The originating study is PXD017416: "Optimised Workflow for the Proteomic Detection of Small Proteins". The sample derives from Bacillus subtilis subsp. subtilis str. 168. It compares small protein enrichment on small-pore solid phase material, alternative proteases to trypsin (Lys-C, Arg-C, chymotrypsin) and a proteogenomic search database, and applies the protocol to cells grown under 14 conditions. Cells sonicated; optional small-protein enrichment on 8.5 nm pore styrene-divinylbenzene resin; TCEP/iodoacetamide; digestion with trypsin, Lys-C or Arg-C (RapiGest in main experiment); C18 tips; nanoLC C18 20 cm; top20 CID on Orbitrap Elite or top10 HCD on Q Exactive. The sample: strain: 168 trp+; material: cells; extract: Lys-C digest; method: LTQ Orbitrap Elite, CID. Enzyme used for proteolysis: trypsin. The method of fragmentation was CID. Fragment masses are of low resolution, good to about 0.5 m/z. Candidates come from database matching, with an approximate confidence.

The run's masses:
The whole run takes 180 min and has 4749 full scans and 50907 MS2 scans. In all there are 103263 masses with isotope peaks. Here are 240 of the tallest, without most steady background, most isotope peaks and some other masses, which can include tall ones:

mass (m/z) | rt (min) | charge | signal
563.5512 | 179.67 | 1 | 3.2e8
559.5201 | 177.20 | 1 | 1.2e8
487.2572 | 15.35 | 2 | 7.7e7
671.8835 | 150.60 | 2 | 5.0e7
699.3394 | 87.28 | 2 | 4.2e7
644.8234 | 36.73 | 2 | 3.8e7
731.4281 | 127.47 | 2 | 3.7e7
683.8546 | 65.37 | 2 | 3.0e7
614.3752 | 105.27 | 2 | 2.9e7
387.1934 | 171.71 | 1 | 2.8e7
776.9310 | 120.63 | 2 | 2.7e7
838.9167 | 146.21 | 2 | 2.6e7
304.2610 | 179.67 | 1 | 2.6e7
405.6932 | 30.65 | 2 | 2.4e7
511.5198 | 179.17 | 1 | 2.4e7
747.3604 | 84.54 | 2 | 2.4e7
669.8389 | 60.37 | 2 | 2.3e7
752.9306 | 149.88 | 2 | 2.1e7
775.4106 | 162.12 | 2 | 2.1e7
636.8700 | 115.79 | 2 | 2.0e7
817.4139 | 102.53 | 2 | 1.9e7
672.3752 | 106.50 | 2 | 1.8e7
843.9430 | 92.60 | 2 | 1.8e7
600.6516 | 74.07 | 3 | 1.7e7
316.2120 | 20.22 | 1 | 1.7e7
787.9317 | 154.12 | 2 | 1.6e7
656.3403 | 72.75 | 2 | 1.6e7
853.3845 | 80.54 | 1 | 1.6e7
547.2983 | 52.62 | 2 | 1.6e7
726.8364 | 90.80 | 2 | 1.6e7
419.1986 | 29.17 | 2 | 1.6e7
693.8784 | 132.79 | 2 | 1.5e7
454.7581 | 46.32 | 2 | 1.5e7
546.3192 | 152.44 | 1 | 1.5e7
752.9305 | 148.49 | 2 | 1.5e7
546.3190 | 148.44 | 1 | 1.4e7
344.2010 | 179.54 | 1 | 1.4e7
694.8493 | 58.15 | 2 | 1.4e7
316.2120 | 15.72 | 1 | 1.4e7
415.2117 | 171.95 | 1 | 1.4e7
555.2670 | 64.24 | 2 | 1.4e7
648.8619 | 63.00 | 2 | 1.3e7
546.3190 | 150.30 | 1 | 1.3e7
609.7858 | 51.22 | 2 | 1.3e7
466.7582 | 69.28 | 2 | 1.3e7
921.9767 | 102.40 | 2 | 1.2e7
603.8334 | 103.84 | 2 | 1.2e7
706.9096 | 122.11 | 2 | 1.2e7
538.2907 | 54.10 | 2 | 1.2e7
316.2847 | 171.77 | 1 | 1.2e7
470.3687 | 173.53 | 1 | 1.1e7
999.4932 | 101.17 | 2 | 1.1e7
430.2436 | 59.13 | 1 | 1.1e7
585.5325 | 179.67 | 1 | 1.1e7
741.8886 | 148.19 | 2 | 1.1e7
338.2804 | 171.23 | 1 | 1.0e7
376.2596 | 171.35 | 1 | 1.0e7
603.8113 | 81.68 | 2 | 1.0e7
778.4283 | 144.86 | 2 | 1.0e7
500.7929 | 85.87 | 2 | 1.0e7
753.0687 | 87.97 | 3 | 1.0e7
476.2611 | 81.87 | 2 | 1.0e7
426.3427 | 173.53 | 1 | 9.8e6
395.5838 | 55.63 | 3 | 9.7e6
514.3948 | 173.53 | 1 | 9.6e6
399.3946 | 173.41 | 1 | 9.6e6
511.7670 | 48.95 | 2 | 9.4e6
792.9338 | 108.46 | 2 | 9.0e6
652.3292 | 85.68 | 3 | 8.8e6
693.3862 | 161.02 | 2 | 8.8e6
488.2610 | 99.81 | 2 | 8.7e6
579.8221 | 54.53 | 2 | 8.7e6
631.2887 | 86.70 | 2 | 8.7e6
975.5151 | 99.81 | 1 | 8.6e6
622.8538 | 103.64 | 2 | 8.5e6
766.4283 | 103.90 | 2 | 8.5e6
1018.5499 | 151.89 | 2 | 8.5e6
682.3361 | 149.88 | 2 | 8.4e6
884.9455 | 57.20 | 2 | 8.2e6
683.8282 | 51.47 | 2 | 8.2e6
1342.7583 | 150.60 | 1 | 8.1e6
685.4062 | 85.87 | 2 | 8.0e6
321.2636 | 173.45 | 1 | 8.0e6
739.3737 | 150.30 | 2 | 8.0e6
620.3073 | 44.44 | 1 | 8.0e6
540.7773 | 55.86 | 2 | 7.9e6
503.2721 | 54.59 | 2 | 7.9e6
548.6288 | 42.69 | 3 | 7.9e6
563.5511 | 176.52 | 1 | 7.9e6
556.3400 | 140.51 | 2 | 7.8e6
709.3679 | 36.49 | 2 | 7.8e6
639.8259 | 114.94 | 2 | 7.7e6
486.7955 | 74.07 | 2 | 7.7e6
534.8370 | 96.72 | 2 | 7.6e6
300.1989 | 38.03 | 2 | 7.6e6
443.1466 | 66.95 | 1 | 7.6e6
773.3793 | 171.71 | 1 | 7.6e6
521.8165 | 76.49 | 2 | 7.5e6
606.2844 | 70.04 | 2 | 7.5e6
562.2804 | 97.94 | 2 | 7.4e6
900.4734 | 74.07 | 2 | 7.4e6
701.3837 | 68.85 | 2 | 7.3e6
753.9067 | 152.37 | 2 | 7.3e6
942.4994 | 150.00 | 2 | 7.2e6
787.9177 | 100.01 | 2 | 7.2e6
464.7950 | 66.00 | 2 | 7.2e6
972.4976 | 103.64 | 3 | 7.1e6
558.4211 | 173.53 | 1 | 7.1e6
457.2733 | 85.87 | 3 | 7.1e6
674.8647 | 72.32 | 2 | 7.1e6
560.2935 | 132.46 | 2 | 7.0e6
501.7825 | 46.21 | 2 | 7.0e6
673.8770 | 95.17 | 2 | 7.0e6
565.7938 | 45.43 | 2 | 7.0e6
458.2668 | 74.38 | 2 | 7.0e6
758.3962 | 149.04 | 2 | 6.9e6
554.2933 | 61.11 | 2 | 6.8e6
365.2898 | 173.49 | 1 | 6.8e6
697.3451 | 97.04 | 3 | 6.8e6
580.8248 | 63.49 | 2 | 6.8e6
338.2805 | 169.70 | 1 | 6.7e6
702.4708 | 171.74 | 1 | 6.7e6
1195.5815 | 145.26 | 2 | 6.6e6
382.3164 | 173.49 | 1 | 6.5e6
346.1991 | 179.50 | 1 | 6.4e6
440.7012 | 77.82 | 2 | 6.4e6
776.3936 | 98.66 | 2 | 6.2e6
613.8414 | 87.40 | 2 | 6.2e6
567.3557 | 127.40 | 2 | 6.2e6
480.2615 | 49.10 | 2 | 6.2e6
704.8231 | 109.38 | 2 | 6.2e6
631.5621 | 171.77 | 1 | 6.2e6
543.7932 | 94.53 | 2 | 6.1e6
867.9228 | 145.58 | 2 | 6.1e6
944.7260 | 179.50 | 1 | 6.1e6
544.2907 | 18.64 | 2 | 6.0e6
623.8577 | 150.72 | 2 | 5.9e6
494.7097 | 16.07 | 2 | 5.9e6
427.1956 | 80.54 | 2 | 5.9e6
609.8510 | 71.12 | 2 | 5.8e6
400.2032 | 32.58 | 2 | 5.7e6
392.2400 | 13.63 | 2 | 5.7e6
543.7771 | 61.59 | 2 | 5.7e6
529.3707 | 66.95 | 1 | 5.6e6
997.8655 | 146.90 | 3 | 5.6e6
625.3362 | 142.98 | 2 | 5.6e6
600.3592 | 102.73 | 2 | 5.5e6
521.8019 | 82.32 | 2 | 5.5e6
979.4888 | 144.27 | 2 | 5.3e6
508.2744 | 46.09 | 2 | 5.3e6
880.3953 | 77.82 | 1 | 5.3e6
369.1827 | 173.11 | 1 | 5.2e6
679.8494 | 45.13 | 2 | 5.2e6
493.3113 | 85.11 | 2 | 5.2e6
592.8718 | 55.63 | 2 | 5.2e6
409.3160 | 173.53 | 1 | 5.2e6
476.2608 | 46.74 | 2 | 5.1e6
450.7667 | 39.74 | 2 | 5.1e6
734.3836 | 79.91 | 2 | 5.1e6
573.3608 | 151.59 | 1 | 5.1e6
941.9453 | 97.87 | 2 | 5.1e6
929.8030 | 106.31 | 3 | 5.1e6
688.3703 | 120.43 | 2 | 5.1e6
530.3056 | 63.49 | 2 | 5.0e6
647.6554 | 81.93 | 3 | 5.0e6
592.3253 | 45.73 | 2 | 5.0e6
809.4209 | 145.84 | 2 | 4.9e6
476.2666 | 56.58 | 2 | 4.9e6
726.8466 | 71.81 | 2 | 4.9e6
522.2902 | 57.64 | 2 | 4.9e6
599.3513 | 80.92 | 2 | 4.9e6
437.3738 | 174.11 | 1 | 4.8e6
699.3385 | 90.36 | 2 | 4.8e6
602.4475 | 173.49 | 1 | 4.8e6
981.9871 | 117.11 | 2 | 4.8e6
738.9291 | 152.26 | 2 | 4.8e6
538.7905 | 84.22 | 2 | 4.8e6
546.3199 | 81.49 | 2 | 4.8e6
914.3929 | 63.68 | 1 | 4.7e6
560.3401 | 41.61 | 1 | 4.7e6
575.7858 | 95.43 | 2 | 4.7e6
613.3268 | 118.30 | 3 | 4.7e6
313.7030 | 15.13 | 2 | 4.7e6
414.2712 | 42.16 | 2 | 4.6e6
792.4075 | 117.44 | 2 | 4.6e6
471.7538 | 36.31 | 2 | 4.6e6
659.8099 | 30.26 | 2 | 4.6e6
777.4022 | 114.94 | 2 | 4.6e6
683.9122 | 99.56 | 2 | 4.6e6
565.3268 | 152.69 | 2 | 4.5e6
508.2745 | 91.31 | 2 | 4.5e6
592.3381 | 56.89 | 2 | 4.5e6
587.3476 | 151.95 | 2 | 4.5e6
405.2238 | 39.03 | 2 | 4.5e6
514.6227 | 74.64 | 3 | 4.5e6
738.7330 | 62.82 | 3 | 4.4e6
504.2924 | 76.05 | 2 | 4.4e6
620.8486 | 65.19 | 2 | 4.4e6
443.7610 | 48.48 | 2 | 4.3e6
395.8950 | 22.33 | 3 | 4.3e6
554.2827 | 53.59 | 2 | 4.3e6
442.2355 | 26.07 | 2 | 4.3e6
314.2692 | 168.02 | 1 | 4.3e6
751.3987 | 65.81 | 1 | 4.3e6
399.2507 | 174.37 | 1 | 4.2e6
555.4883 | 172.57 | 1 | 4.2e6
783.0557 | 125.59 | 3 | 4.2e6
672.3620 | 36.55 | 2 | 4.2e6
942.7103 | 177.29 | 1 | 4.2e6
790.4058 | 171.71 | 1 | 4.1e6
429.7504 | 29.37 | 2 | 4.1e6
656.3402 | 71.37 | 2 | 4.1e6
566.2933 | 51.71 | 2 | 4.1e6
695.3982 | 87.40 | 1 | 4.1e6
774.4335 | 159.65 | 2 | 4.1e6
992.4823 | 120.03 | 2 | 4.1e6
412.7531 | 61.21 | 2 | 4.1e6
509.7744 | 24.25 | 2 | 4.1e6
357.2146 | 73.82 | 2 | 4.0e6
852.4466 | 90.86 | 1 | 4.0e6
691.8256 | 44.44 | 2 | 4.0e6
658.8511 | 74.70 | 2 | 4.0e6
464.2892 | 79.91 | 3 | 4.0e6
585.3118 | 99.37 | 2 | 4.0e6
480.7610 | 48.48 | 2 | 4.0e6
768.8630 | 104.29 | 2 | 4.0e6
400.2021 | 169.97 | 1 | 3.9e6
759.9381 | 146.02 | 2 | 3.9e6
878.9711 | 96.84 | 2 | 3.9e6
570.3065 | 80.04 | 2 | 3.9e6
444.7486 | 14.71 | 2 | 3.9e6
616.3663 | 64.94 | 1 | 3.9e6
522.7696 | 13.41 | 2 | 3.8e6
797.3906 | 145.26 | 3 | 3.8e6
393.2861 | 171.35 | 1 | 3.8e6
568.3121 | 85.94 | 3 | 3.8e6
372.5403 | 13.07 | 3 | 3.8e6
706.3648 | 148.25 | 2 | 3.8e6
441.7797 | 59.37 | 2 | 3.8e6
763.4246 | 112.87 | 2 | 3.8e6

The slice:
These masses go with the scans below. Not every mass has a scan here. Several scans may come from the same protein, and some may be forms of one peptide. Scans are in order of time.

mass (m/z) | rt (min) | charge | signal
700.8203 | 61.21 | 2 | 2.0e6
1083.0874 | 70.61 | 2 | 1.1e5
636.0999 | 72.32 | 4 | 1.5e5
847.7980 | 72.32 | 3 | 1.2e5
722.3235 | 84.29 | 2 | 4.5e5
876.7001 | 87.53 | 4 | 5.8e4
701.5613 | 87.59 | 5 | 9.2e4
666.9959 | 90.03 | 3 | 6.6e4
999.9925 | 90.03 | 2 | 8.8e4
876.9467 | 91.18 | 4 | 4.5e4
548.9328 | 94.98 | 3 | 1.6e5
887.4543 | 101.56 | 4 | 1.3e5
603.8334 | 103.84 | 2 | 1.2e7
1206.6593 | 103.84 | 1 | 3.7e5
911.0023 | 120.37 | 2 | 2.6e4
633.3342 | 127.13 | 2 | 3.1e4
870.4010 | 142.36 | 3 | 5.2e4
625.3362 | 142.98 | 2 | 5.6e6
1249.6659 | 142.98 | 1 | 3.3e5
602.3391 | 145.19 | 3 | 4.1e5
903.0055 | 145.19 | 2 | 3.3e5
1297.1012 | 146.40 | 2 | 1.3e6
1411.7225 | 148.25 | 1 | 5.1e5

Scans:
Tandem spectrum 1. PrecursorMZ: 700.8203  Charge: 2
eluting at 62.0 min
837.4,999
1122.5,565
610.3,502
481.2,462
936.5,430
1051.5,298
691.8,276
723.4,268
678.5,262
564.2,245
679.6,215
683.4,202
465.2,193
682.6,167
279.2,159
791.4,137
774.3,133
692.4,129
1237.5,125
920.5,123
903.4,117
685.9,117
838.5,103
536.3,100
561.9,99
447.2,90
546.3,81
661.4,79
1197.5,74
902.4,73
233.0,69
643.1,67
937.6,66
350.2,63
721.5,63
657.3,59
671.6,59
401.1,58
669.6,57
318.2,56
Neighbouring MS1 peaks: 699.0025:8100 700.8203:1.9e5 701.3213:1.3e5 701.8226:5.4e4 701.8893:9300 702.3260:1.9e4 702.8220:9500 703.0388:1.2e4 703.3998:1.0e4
Ion assignments: 279.2 [b2]; 318.2 [y3]; 350.2 [b3]; 447.2 [b4-H2O]; 465.2 [b4]; 481.2 [y4]; 536.3 [a5]; 546.3 [b5-H2O]; 561.9 [y10^2]; 564.2 [b5]; 610.3 [y5]; 661.4 [b6-NH3]; 691.8 [prec-H2O^2]; 723.4 [y6]; 774.3 [b7-NH3]; 791.4 [b7]; 837.4 [y7]; 838.5 [y7 isotope]; 902.4 [b8-H2O]; 903.4 [b8-NH3]; 920.5 [b8]; 936.5 [y8]; 937.6 [y8 isotope]; 1051.5 [y9]; 1122.5 [y10]; 1197.5 [b10]; 1237.5 [b11-NH3 or y11]
Match: YDADVNLEYNGK (99%)
Protein: Phosphocarrier protein HPr (ptsH, P08877)

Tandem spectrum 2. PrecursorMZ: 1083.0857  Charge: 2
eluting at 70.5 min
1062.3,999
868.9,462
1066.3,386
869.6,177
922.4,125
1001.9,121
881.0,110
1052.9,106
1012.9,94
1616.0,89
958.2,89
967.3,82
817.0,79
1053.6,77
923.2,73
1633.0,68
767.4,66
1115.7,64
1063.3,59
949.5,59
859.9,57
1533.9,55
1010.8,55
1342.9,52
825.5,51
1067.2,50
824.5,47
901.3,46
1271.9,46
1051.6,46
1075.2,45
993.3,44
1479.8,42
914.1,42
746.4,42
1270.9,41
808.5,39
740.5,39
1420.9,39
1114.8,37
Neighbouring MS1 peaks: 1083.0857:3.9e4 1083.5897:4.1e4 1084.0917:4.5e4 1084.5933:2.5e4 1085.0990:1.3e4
Ion assignments: 746.4 [y7]; 824.5 [b8]; 868.9 [y17^2]; 1051.6 [b10]; 1114.8 [y11]; 1270.9 [y12]
Match: (+43.01)-VTADSGIHARPATVLVQTASK (35%)
Protein: Phosphocarrier protein HPr (ptsH, P08877), if the peptide is right

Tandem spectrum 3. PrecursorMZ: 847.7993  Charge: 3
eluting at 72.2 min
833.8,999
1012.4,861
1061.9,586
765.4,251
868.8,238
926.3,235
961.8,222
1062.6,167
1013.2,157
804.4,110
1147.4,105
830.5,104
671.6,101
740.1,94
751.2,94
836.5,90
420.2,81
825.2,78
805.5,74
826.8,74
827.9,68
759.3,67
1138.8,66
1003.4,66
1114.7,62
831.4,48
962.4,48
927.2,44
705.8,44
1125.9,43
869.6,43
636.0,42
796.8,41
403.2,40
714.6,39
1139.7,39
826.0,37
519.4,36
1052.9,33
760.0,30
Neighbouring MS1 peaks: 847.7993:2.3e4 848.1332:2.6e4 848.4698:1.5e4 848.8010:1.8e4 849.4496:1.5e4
Ion assignments: 403.2 [b3-NH3]; 420.2 [b3]; 519.4 [b4]; 671.6 [y13^2]; 714.6 [b13^2]; 740.1 [y14^2]; 825.2 [y16^2]; 868.8 [y17^2]; 926.3 [y18^2]; 961.8 [y19^2]; 1012.4 [y20^2]; 1061.9 [y21^2]; 1114.7 [y11]; 1125.9 [y22^2]
Match: (+43.01)-TFKVTADSGIHARPATVLVQTASK (55%); TFK(+43.01)VTADSGIHARPATVLVQTASK (30%)
Protein: Phosphocarrier protein HPr (ptsH, P08877)

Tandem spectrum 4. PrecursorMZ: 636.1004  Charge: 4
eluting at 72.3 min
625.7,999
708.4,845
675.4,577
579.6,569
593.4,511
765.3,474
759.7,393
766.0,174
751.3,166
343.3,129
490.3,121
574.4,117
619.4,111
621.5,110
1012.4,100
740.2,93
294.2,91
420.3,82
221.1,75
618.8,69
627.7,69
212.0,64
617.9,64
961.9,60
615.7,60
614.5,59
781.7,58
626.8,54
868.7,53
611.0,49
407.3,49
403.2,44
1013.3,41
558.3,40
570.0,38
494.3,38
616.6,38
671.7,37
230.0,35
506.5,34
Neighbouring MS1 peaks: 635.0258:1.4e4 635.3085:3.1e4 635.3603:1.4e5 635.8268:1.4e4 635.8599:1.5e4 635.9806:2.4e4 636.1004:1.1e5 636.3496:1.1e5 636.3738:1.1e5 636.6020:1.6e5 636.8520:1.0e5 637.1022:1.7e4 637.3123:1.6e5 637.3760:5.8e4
Ion assignments: 403.2 [b3-NH3]; 420.3 [b3]; 579.6 [y17^3]; 617.9 [y18^3]; 671.7 [y13^2]; 675.4 [y20^3]; 708.4 [y21^3]; 740.2 [y14^2]; 868.7 [y17^2]; 961.9 [y19^2]; 1012.4 [y20^2]
Match: (+43.01)-TFKVTADSGIHARPATVLVQTASK (35%)
Protein: Phosphocarrier protein HPr (ptsH, P08877), if the peptide is right

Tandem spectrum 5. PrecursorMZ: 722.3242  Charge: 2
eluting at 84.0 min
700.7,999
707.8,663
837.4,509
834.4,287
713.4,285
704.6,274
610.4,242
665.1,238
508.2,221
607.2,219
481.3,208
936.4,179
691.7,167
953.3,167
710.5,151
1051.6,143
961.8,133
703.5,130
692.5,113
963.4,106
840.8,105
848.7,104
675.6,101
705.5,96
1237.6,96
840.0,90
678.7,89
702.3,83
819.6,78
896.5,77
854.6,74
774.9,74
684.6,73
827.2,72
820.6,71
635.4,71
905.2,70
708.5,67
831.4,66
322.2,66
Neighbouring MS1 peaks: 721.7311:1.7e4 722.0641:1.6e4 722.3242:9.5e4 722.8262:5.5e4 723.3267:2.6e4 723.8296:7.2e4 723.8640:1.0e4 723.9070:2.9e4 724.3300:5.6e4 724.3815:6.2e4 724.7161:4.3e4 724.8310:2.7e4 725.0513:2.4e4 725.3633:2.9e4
Against scan 1, this peptide measures about 43.01 Da heavier. Shared peaks include scan 1's y4, y5, y7 and y9. Moved by the same mass: that scan's b2 to 322.2, b4 to 508.2, b5 to 607.2, b7 to 834.4, b8 to 963.4.
Ion assignments: 322.2 [b2]; 481.3 [y4]; 508.2 [b4]; 607.2 [b5]; 610.4 [y5]; 713.4 [prec-H2O^2]; 834.4 [b7]; 837.4 [y7]; 963.4 [b8]; 1051.6 [y9]; 1237.6 [y11]
Match: (+43.01)-YDADVNLEYNGK (85%)
Protein: Phosphocarrier protein HPr (ptsH, P08877)

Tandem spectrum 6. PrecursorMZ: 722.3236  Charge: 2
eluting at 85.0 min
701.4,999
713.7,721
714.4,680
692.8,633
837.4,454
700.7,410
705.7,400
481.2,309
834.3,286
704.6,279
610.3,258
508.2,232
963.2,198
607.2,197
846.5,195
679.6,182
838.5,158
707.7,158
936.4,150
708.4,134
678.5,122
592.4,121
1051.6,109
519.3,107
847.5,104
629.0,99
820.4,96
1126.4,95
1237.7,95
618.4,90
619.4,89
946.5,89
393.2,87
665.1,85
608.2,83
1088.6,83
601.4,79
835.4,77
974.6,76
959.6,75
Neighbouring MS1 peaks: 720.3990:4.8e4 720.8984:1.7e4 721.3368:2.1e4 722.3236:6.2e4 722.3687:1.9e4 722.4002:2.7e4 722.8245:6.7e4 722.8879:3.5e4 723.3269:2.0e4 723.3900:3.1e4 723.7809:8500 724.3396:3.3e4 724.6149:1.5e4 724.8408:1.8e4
The same precursor as scan 5. The peaks in common include that scan's b4, b5, b7, y4, y5, y7, y9 and y11.
Ion assignments: 393.2 [b3]; 481.2 [y4]; 508.2 [b4]; 607.2 [b5]; 608.2 [b5 isotope]; 610.3 [y5]; 713.7 [prec-H2O^2]; 820.4 [y7-NH3]; 834.3 [b7]; 835.4 [b7 isotope]; 837.4 [y7]; 838.5 [y7 isotope]; 936.4 [y8]; 1051.6 [y9]; 1126.4 [b9]; 1237.7 [y11]
Match: (+43.01)-YDADVNLEYNGK (85%)
Protein: Phosphocarrier protein HPr (ptsH, P08877)

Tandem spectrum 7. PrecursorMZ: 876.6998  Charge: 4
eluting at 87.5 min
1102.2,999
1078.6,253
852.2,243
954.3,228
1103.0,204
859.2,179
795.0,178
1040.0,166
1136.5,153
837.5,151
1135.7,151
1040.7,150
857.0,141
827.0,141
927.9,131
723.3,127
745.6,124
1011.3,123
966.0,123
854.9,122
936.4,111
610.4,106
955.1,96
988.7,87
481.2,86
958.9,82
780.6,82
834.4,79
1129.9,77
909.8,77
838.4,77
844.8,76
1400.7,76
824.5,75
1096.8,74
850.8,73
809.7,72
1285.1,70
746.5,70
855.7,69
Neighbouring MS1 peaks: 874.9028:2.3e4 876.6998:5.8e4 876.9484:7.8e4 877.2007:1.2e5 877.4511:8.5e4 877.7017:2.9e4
Against scan 1, this peptide measures about 2103.14 Da heavier. The peaks in common include scan 1's y4, y5, y6, y7 and y8.
Ion assignments: 481.2 [y4]; 610.4 [y5]; 723.3 [y6]; 745.6 [b15^2]; 795.0 [b16^2 or b23^3]; 824.5 [a9]; 834.4 [b9-H2O]; 837.5 [y7]; 838.4 [y7 isotope]; 852.2 [b9]; 857.0 [b25^3]; 859.2 [b17^2]; 909.8 [b18^2]; 927.9 [b27^3]; 936.4 [y8]; 954.3 [y26^3]; 958.9 [y17^2]; 988.7 [b20^2]; 1040.0 [y29^3]; 1102.2 [y31^3]; 1135.7 [y32^3]; 1285.1 [b25^2]; 1400.7 [y12]
Match: VTADSGIHARPATVLVQTASKYDADVNLEYNGK (99%)
Protein: Phosphocarrier protein HPr (ptsH, P08877)

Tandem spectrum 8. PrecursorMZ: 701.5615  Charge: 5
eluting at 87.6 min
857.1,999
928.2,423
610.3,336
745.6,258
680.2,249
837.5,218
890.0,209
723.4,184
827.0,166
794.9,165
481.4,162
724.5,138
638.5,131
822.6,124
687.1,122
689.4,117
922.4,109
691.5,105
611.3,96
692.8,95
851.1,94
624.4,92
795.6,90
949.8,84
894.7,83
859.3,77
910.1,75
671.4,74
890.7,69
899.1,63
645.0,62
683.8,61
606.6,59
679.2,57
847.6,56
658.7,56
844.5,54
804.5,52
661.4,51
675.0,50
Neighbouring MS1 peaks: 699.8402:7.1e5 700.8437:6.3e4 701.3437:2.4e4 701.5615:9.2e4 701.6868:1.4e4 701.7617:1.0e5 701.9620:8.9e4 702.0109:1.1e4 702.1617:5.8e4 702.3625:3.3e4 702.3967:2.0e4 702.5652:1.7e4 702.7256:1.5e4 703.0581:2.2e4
The same neutral mass as scan 7, in a different charge state and at about the same time. Shared peaks include scan 7's b15^2, b17^2, b25^3, b27^3, y4, y5, y6 and y7.
Ion assignments: 481.4 [y4]; 610.3 [y5]; 611.3 [y5 isotope]; 723.4 [y6]; 745.6 [b15^2]; 837.5 [y7]; 857.1 [b25^3]; 859.3 [b17^2]; 894.7 [y16^2]; 928.2 [b27^3]
Match: VTADSGIHARPATVLVQTASKYDADVNLEYNGK (90%)
Protein: Phosphocarrier protein HPr (ptsH, P08877)

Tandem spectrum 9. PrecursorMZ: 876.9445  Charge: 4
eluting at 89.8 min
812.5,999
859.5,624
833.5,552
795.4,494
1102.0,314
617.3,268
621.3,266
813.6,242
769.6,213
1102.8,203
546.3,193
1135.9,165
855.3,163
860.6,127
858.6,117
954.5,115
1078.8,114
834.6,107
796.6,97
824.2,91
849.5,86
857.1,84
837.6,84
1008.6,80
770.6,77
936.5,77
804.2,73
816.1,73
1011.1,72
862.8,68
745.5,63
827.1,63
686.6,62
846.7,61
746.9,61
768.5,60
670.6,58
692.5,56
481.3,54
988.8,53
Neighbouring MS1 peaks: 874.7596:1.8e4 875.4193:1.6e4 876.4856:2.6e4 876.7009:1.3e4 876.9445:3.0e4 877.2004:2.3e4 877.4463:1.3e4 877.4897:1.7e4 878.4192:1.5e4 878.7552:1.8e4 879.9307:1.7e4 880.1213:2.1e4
Compared with scan 8, the neutral mass is about 0.98 Da heavier. Shared peaks include that scan's b15^2, b17^2, y4 and y7.
Ion assignments: 481.3 [y4]; 745.5 [b15^2]; 795.4 [b16^2 or b23^3]; 833.5 [y23^3]; 837.6 [y7]; 859.5 [b17^2]; 936.5 [y8]; 954.5 [y26^3]; 1078.8 [y30^3]; 1135.9 [y32^3]
Match: VTADSGIHARPATVLVQ(+0.98)TASKYDADVNLEYNGK (50%); VTADSGIHARPATVLVQTASKYDADVNLEYN(+0.98)GK (5%)
Protein: Phosphocarrier protein HPr (ptsH, P08877), if the peptide is right

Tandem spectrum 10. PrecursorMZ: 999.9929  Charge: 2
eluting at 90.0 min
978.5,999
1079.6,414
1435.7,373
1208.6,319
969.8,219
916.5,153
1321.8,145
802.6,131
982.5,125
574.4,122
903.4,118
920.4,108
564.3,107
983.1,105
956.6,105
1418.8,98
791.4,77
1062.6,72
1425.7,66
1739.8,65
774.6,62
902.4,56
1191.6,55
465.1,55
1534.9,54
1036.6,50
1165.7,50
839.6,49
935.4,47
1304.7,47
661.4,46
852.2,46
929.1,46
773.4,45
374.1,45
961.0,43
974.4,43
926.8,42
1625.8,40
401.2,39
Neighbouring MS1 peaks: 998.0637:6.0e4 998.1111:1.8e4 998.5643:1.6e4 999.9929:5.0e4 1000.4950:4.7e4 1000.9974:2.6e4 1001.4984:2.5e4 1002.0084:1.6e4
Against scan 1, the neutral mass is about 598.35 Da heavier. Recurring here: that scan's b4, b5, b7 and b8. Shifted by that mass: scan 1's y3 to 916.5 (y8 here), y4 to 1079.6 (y9 here), y5 to 1208.6 (y10 here), y6 to 1321.8 (y11 here), y7 to 1435.7 (y12 here).
Ion assignments: 374.1 [y3]; 465.1 [b4]; 564.3 [b5]; 574.4 [y5]; 773.4 [b7-H2O]; 791.4 [b7]; 802.6 [y7]; 852.2 [y15-H2O^2]; 902.4 [b8-H2O]; 903.4 [b8-NH3]; 916.5 [y8]; 920.4 [b8]; 1062.6 [y9-NH3]; 1079.6 [y9]; 1191.6 [y10-NH3]; 1208.6 [y10]; 1304.7 [y11-NH3]; 1321.8 [y11]; 1418.8 [y12-NH3]; 1425.7 [b12]; 1435.7 [y12]; 1534.9 [y13]; 1625.8 [b14]; 1739.8 [b15]
Match: YDADVNLEYNGK(+43.01)TVNLK (90%)
Protein: Phosphocarrier protein HPr (ptsH, P08877)

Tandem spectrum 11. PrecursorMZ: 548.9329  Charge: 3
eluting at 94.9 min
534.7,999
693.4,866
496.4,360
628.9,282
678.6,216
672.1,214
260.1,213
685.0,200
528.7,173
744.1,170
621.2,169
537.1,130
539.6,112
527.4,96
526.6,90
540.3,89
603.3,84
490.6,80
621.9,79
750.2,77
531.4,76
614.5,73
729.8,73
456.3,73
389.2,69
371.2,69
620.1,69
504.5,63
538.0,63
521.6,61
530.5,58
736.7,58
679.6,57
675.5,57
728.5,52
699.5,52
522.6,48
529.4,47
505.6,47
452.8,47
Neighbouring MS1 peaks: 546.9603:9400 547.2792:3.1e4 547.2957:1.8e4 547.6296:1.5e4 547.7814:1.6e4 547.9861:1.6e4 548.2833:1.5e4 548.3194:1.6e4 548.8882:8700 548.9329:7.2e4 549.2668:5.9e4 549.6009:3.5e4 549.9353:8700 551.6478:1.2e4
Ion assignments: no ion series assigned
Match: no confident match

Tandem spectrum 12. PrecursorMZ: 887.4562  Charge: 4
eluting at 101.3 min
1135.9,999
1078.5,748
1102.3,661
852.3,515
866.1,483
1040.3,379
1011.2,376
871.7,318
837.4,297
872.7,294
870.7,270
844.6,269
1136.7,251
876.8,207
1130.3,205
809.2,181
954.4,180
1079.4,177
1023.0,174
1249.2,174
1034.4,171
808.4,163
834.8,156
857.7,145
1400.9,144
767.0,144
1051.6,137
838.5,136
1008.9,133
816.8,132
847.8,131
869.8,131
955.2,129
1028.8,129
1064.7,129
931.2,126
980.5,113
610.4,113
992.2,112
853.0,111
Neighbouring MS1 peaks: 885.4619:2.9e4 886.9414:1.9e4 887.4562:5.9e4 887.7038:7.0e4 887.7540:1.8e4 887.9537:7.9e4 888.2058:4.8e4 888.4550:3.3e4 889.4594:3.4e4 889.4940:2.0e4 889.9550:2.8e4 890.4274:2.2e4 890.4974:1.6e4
Against scan 7, the neutral mass is about 43.03 Da heavier. Shared peaks include that scan's y7, y12, y26^3, y29^3, y31^3 and y32^3. Moved by the same mass, divided by the ion's charge: scan 7's b15^2 to 767.0, b18^2 to 931.2.
Ion assignments: 610.4 [y5 or b12^2]; 767.0 [b15^2]; 809.2 [b23^3]; 816.8 [b16^2]; 837.4 [y7]; 838.5 [y7 isotope]; 931.2 [b18^2]; 954.4 [y26^3]; 992.2 [y27^3]; 1011.2 [y28^3]; 1023.0 [b29^3]; 1040.3 [y29^3]; 1051.6 [y9 or b10]; 1064.7 [y19^2]; 1078.5 [y30^3]; 1102.3 [y31^3]; 1135.9 [y32^3]; 1400.9 [y12]
Match: (+43.01)-VTADSGIHARPATVLVQTASKYDADVNLEYNGK (55%)
Protein: Phosphocarrier protein HPr (ptsH, P08877), if the peptide is right

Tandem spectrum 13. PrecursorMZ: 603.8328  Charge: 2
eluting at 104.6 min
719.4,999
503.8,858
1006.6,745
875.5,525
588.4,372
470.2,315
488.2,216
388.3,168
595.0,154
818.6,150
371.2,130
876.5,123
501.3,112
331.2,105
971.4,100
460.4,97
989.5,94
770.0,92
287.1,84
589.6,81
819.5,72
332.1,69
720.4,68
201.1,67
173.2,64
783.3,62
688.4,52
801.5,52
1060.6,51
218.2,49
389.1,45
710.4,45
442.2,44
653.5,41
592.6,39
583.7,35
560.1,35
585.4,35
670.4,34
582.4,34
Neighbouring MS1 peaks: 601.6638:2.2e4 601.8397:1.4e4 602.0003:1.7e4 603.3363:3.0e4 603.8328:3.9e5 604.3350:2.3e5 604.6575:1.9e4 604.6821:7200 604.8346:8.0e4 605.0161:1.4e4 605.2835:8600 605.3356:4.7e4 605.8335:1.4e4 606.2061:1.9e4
Ion assignments: 173.2 [a2]; 218.2 [y2]; 331.2 [y3]; 371.2 [b4-H2O or y4-NH3]; 388.3 [y4]; 460.4 [a5]; 470.2 [b5-H2O]; 488.2 [b5]; 501.3 [y5]; 503.8 [y10^2]; 588.4 [y6]; 589.6 [y6 isotope]; 595.0 [prec-H2O^2]; 688.4 [b7-H2O]; 719.4 [y7]; 720.4 [y7 isotope]; 818.6 [y8]; 875.5 [y9]; 876.5 [b9]; 989.5 [b10]; 1006.6 [y10]; 1060.6 [b11]
Match: SIMGVMSLGIAK (99%)
Protein: Phosphocarrier protein HPr (ptsH, P08877)

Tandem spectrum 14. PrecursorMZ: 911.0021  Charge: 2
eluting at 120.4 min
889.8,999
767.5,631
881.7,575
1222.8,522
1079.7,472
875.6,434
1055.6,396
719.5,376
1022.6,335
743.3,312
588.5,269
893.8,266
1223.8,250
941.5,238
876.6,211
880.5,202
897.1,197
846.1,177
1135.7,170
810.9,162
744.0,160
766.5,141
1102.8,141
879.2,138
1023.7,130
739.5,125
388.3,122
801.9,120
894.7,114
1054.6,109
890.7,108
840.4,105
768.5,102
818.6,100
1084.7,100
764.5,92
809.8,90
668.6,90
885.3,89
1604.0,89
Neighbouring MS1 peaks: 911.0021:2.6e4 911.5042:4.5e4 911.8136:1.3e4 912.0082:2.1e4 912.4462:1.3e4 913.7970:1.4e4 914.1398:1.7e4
Compared with scan 13, this peptide measures about 614.34 Da heavier. Shared peaks include scan 13's y4, y6, y7, y8 and y9. Shifted by that mass, divided by the ion's charge: that scan's b5 to 1102.8 (b10 here), b10 to 1604.0 (b15 here), y10^2 to 810.9 (y15^2 here).
Ion assignments: 388.3 [y4]; 588.5 [y6]; 668.6 [b6-H2O]; 719.5 [y7]; 810.9 [y15^2]; 818.6 [y8]; 875.6 [y9]; 876.6 [y9 isotope]; 1022.6 [y10]; 1023.7 [y10 isotope]; 1084.7 [b10-H2O]; 1102.8 [b10]; 1135.7 [y11]; 1222.8 [y12]; 1223.8 [y12 isotope]; 1604.0 [b15]
Match: TVNLK(+43.01)SIM(+15.99)GVMSLGIAK (75%); (+43.01)-TVNLKSIM(+15.99)GVMSLGIAK (10%)
Protein: Phosphocarrier protein HPr (ptsH, P08877)

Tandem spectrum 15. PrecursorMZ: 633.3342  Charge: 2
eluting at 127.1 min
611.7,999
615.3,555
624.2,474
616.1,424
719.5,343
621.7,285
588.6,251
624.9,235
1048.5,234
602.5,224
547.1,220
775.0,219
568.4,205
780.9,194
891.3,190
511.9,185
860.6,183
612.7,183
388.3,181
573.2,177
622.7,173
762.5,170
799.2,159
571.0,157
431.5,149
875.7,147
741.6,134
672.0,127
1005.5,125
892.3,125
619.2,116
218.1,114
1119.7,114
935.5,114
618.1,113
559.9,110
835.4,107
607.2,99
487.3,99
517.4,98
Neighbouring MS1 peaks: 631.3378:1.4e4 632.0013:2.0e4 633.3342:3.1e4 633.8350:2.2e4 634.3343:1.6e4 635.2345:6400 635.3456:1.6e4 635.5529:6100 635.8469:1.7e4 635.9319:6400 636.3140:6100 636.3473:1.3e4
Relative to scan 13, this peptide measures about 59.00 Da heavier. Shared peaks include scan 13's y2, y4, y6, y7 and y9. Moved by the same mass: that scan's b5 to 547.1, b9 to 935.5, b10 to 1048.5, b11 to 1119.7.
Ion assignments: 218.1 [y2]; 388.3 [y4]; 511.9 [y10^2]; 547.1 [b5]; 568.4 [y11^2]; 588.6 [y6]; 624.2 [prec-H2O^2]; 719.5 [y7]; 860.6 [b8-H2O]; 875.7 [y9]; 935.5 [b9]; 1005.5 [y10-NH3]; 1048.5 [b10]; 1119.7 [b11]
Match: (+43.01)-SIM(+15.99)GVMSLGIAK (85%)
Protein: Phosphocarrier protein HPr (ptsH, P08877)

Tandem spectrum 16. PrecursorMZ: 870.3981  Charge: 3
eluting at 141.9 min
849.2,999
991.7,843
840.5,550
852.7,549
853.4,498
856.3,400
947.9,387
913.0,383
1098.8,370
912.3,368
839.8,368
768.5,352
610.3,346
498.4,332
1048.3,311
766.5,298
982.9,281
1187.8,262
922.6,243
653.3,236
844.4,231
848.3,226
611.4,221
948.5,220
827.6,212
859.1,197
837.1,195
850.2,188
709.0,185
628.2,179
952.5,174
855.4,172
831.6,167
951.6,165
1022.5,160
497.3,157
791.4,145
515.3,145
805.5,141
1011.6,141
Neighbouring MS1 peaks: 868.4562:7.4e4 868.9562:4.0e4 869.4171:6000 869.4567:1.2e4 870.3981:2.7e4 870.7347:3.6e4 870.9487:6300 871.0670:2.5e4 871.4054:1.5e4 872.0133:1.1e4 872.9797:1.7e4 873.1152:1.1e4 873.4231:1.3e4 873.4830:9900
Ion assignments: 497.3 [b5-H2O]; 515.3 [b5]; 610.3 [b6-H2O]; 628.2 [b6]; 653.3 [y5]; 766.5 [y6]; 768.5 [b8-H2O]; 831.6 [y15-H2O^2]; 840.5 [y15^2]; 855.4 [b9-H2O]; 912.3 [y17^2]; 922.6 [b19^2]; 947.9 [y18^2]; 951.6 [y8]; 991.7 [y19^2]; 1048.3 [y20^2]; 1098.8 [y21^2]
Match: (+43.01)-GAEITISASGADENDALNALEETM(+15.99)K (35%)
Protein: Phosphocarrier protein HPr (ptsH, P08877), if the peptide is right

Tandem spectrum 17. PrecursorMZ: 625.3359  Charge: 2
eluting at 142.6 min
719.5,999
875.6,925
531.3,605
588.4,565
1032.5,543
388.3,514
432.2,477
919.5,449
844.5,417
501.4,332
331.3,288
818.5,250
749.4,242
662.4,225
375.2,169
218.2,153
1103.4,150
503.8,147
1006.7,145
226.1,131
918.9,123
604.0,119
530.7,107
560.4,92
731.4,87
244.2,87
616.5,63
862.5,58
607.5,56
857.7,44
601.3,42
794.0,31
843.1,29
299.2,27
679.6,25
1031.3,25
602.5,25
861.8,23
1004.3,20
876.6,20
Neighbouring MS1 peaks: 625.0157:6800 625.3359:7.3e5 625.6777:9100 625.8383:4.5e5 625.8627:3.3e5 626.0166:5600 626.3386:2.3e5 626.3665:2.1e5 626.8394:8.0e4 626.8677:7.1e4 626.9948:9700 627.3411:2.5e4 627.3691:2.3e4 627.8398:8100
Against scan 15, the neutral mass is about 16.00 Da lighter. Shared peaks include scan 15's y2, y4, y6, y7 and y9. Moved by the same mass, divided by the ion's charge: that scan's b5 to 531.3, b9 to 919.5, b10 to 1032.5, y10^2 to 503.8, y11^2 to 560.4.
Ion assignments: 218.2 [y2]; 226.1 [b2-H2O]; 244.2 [b2]; 331.3 [y3]; 375.2 [b3]; 388.3 [y4]; 432.2 [b4]; 501.4 [y5]; 503.8 [y10^2]; 531.3 [b5]; 560.4 [y11^2]; 588.4 [y6]; 616.5 [prec-H2O^2]; 662.4 [b6]; 719.5 [y7]; 731.4 [b7-H2O]; 749.4 [b7]; 818.5 [y8]; 844.5 [b8-H2O]; 857.7 [y9-H2O]; 862.5 [b8]; 875.6 [y9]; 876.6 [y9 isotope]; 919.5 [b9]; 1006.7 [y10]; 1032.5 [b10]
Match: (+43.01)-SIMGVMSLGIAK (90%)
Protein: Phosphocarrier protein HPr (ptsH, P08877)

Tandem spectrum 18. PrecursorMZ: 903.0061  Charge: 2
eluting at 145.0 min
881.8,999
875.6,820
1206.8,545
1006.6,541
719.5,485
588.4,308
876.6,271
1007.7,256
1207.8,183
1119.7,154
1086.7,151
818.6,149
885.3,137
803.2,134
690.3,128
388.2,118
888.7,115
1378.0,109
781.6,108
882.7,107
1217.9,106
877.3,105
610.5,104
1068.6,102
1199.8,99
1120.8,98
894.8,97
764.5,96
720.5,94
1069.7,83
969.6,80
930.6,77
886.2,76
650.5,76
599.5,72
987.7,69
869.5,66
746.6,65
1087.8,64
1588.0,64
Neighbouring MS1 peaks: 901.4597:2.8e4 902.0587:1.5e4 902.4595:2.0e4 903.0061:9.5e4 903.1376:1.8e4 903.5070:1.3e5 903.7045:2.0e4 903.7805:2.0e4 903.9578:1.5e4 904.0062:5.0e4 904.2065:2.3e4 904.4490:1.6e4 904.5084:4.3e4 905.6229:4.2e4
Against scan 17, the neutral mass is about 555.34 Da heavier. The peaks in common include that scan's y4, y6, y7, y8, y9 and y10. Shifted by that mass: that scan's b3 to 930.6 (b8 here), b4 to 987.7 (b9 here), b5 to 1086.7 (b10 here), b6 to 1217.9 (b11 here).
Ion assignments: 388.2 [y4]; 588.4 [y6]; 599.5 [b5]; 719.5 [y7]; 720.5 [y7 isotope]; 781.6 [b7-H2O]; 803.2 [y15^2]; 818.6 [y8]; 875.6 [y9]; 876.6 [y9 isotope]; 930.6 [b8]; 969.6 [b9-H2O]; 987.7 [b9]; 1006.6 [y10]; 1007.7 [y10 isotope]; 1068.6 [b10-H2O]; 1069.7 [b10-H2O isotope]; 1086.7 [b10]; 1087.8 [b10 isotope]; 1119.7 [y11]; 1120.8 [y11 isotope]; 1199.8 [b11-H2O]; 1206.8 [y12]; 1207.8 [y12 isotope]; 1217.9 [b11]; 1378.0 [y13]
Match: TVNLK(+43.01)SIMGVMSLGIAK (90%)
Protein: Phosphocarrier protein HPr (ptsH, P08877)

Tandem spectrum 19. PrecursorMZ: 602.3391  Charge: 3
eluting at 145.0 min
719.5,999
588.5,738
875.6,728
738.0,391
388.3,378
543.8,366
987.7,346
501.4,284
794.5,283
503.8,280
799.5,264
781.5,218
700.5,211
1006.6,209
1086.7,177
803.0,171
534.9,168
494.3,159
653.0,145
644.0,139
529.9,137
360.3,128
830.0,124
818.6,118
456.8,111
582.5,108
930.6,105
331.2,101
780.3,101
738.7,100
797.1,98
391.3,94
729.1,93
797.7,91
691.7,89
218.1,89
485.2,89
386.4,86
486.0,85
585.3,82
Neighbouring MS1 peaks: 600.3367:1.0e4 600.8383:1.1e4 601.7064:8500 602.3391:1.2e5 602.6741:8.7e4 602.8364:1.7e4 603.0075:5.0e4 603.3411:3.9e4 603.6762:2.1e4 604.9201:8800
Same neutral mass as scan 18, in a different charge state and at about the same time. The peaks in common include that scan's b10, y4, y6, y7, y8, y9, y10 and y15^2.
Ion assignments: 218.1 [y2]; 331.2 [y3]; 360.3 [y7^2]; 388.3 [y4]; 456.8 [b8-H2O^2]; 494.3 [b9^2]; 501.4 [y5]; 503.8 [y10^2]; 534.9 [b10-H2O^2]; 543.8 [b10^2]; 582.5 [b5-NH3]; 588.5 [y6]; 644.0 [b12-H2O^2]; 653.0 [b12^2]; 700.5 [b13-H2O^2]; 719.5 [y7]; 729.1 [b14-H2O^2]; 738.0 [b14^2]; 781.5 [b7-H2O]; 799.5 [b7]; 803.0 [y15^2]; 818.6 [y8]; 830.0 [b16^2]; 875.6 [y9]; 930.6 [b8]; 987.7 [b9]; 1006.6 [y10]; 1086.7 [b10]
Match: TVNLK(+43.01)SIMGVMSLGIAK (70%); (+43.01)-TVNLKSIMGVMSLGIAK (15%)
Protein: Phosphocarrier protein HPr (ptsH, P08877)

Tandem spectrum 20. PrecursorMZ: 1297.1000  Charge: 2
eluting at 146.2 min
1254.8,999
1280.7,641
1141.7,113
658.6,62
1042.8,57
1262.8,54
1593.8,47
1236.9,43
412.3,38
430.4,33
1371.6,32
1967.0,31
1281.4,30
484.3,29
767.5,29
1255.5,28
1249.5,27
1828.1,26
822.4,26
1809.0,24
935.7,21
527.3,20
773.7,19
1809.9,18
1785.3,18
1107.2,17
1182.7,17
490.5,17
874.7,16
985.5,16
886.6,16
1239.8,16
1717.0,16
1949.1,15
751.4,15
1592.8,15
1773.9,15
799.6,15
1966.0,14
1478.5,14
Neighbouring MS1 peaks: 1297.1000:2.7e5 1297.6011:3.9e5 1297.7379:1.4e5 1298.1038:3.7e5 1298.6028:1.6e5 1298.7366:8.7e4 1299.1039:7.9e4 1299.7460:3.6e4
Ion assignments: 935.7 [y8]
Match: (+43.01)-GAEITISASGADENDALNALEETMK (30%)
Protein: Phosphocarrier protein HPr (ptsH, P08877), if the peptide is right

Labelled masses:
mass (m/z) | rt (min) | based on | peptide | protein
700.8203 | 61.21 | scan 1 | YDADVNLEYNGK | ptsH
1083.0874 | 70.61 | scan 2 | (+43.01)-VTADSGIHARPATVLVQTASK (only a guess) | ptsH, if the peptide is right
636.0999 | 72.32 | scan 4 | (+43.01)-TFKVTADSGIHARPATVLVQTASK (only a guess) | ptsH, if the peptide is right
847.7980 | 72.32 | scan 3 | (+43.01)-TFKVTADSGIHARPATVLVQTASK (site uncertain) | ptsH
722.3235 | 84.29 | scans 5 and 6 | (+43.01)-YDADVNLEYNGK | ptsH
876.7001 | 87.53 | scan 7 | VTADSGIHARPATVLVQTASKYDADVNLEYNGK | ptsH
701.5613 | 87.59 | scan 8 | VTADSGIHARPATVLVQTASKYDADVNLEYNGK | ptsH
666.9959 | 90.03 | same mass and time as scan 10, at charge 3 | YDADVNLEYNGK(+43.01)TVNLK | ptsH
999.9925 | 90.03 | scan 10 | YDADVNLEYNGK(+43.01)TVNLK | ptsH
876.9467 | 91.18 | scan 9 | VTADSGIHARPATVLVQ(+0.98)TASKYDADVNLEYNGK (uncertain) | ptsH, if the peptide is right
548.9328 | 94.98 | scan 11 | unknown | -
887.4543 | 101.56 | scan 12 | (+43.01)-VTADSGIHARPATVLVQTASKYDADVNLEYNGK (uncertain) | ptsH, if the peptide is right
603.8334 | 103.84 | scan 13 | SIMGVMSLGIAK | ptsH
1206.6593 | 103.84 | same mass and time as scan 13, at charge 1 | SIMGVMSLGIAK | ptsH
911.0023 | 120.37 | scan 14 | TVNLK(+43.01)SIM(+15.99)GVMSLGIAK (site uncertain) | ptsH
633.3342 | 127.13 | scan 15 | (+43.01)-SIM(+15.99)GVMSLGIAK | ptsH
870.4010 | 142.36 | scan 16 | (+43.01)-GAEITISASGADENDALNALEETM(+15.99)K (only a guess) | ptsH, if the peptide is right
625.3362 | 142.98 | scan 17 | (+43.01)-SIMGVMSLGIAK | ptsH
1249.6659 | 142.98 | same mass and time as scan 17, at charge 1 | (+43.01)-SIMGVMSLGIAK | ptsH
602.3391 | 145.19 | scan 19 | TVNLK(+43.01)SIMGVMSLGIAK (site uncertain) | ptsH
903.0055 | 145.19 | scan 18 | TVNLK(+43.01)SIMGVMSLGIAK | ptsH
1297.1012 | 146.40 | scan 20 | (+43.01)-GAEITISASGADENDALNALEETMK (only a guess) | ptsH, if the peptide is right
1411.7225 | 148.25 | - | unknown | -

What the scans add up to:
- Scans 1, 3, 5, 6, 7, 8, 10, 13, 14, 15, 17, 18 and 19: 6 peptides of Phosphocarrier protein HPr (ptsH, P08877). These scans cover residues 5-57 of its 88 residues. Scans 2, 4, 9, 12, 16 and 20 may belong here too.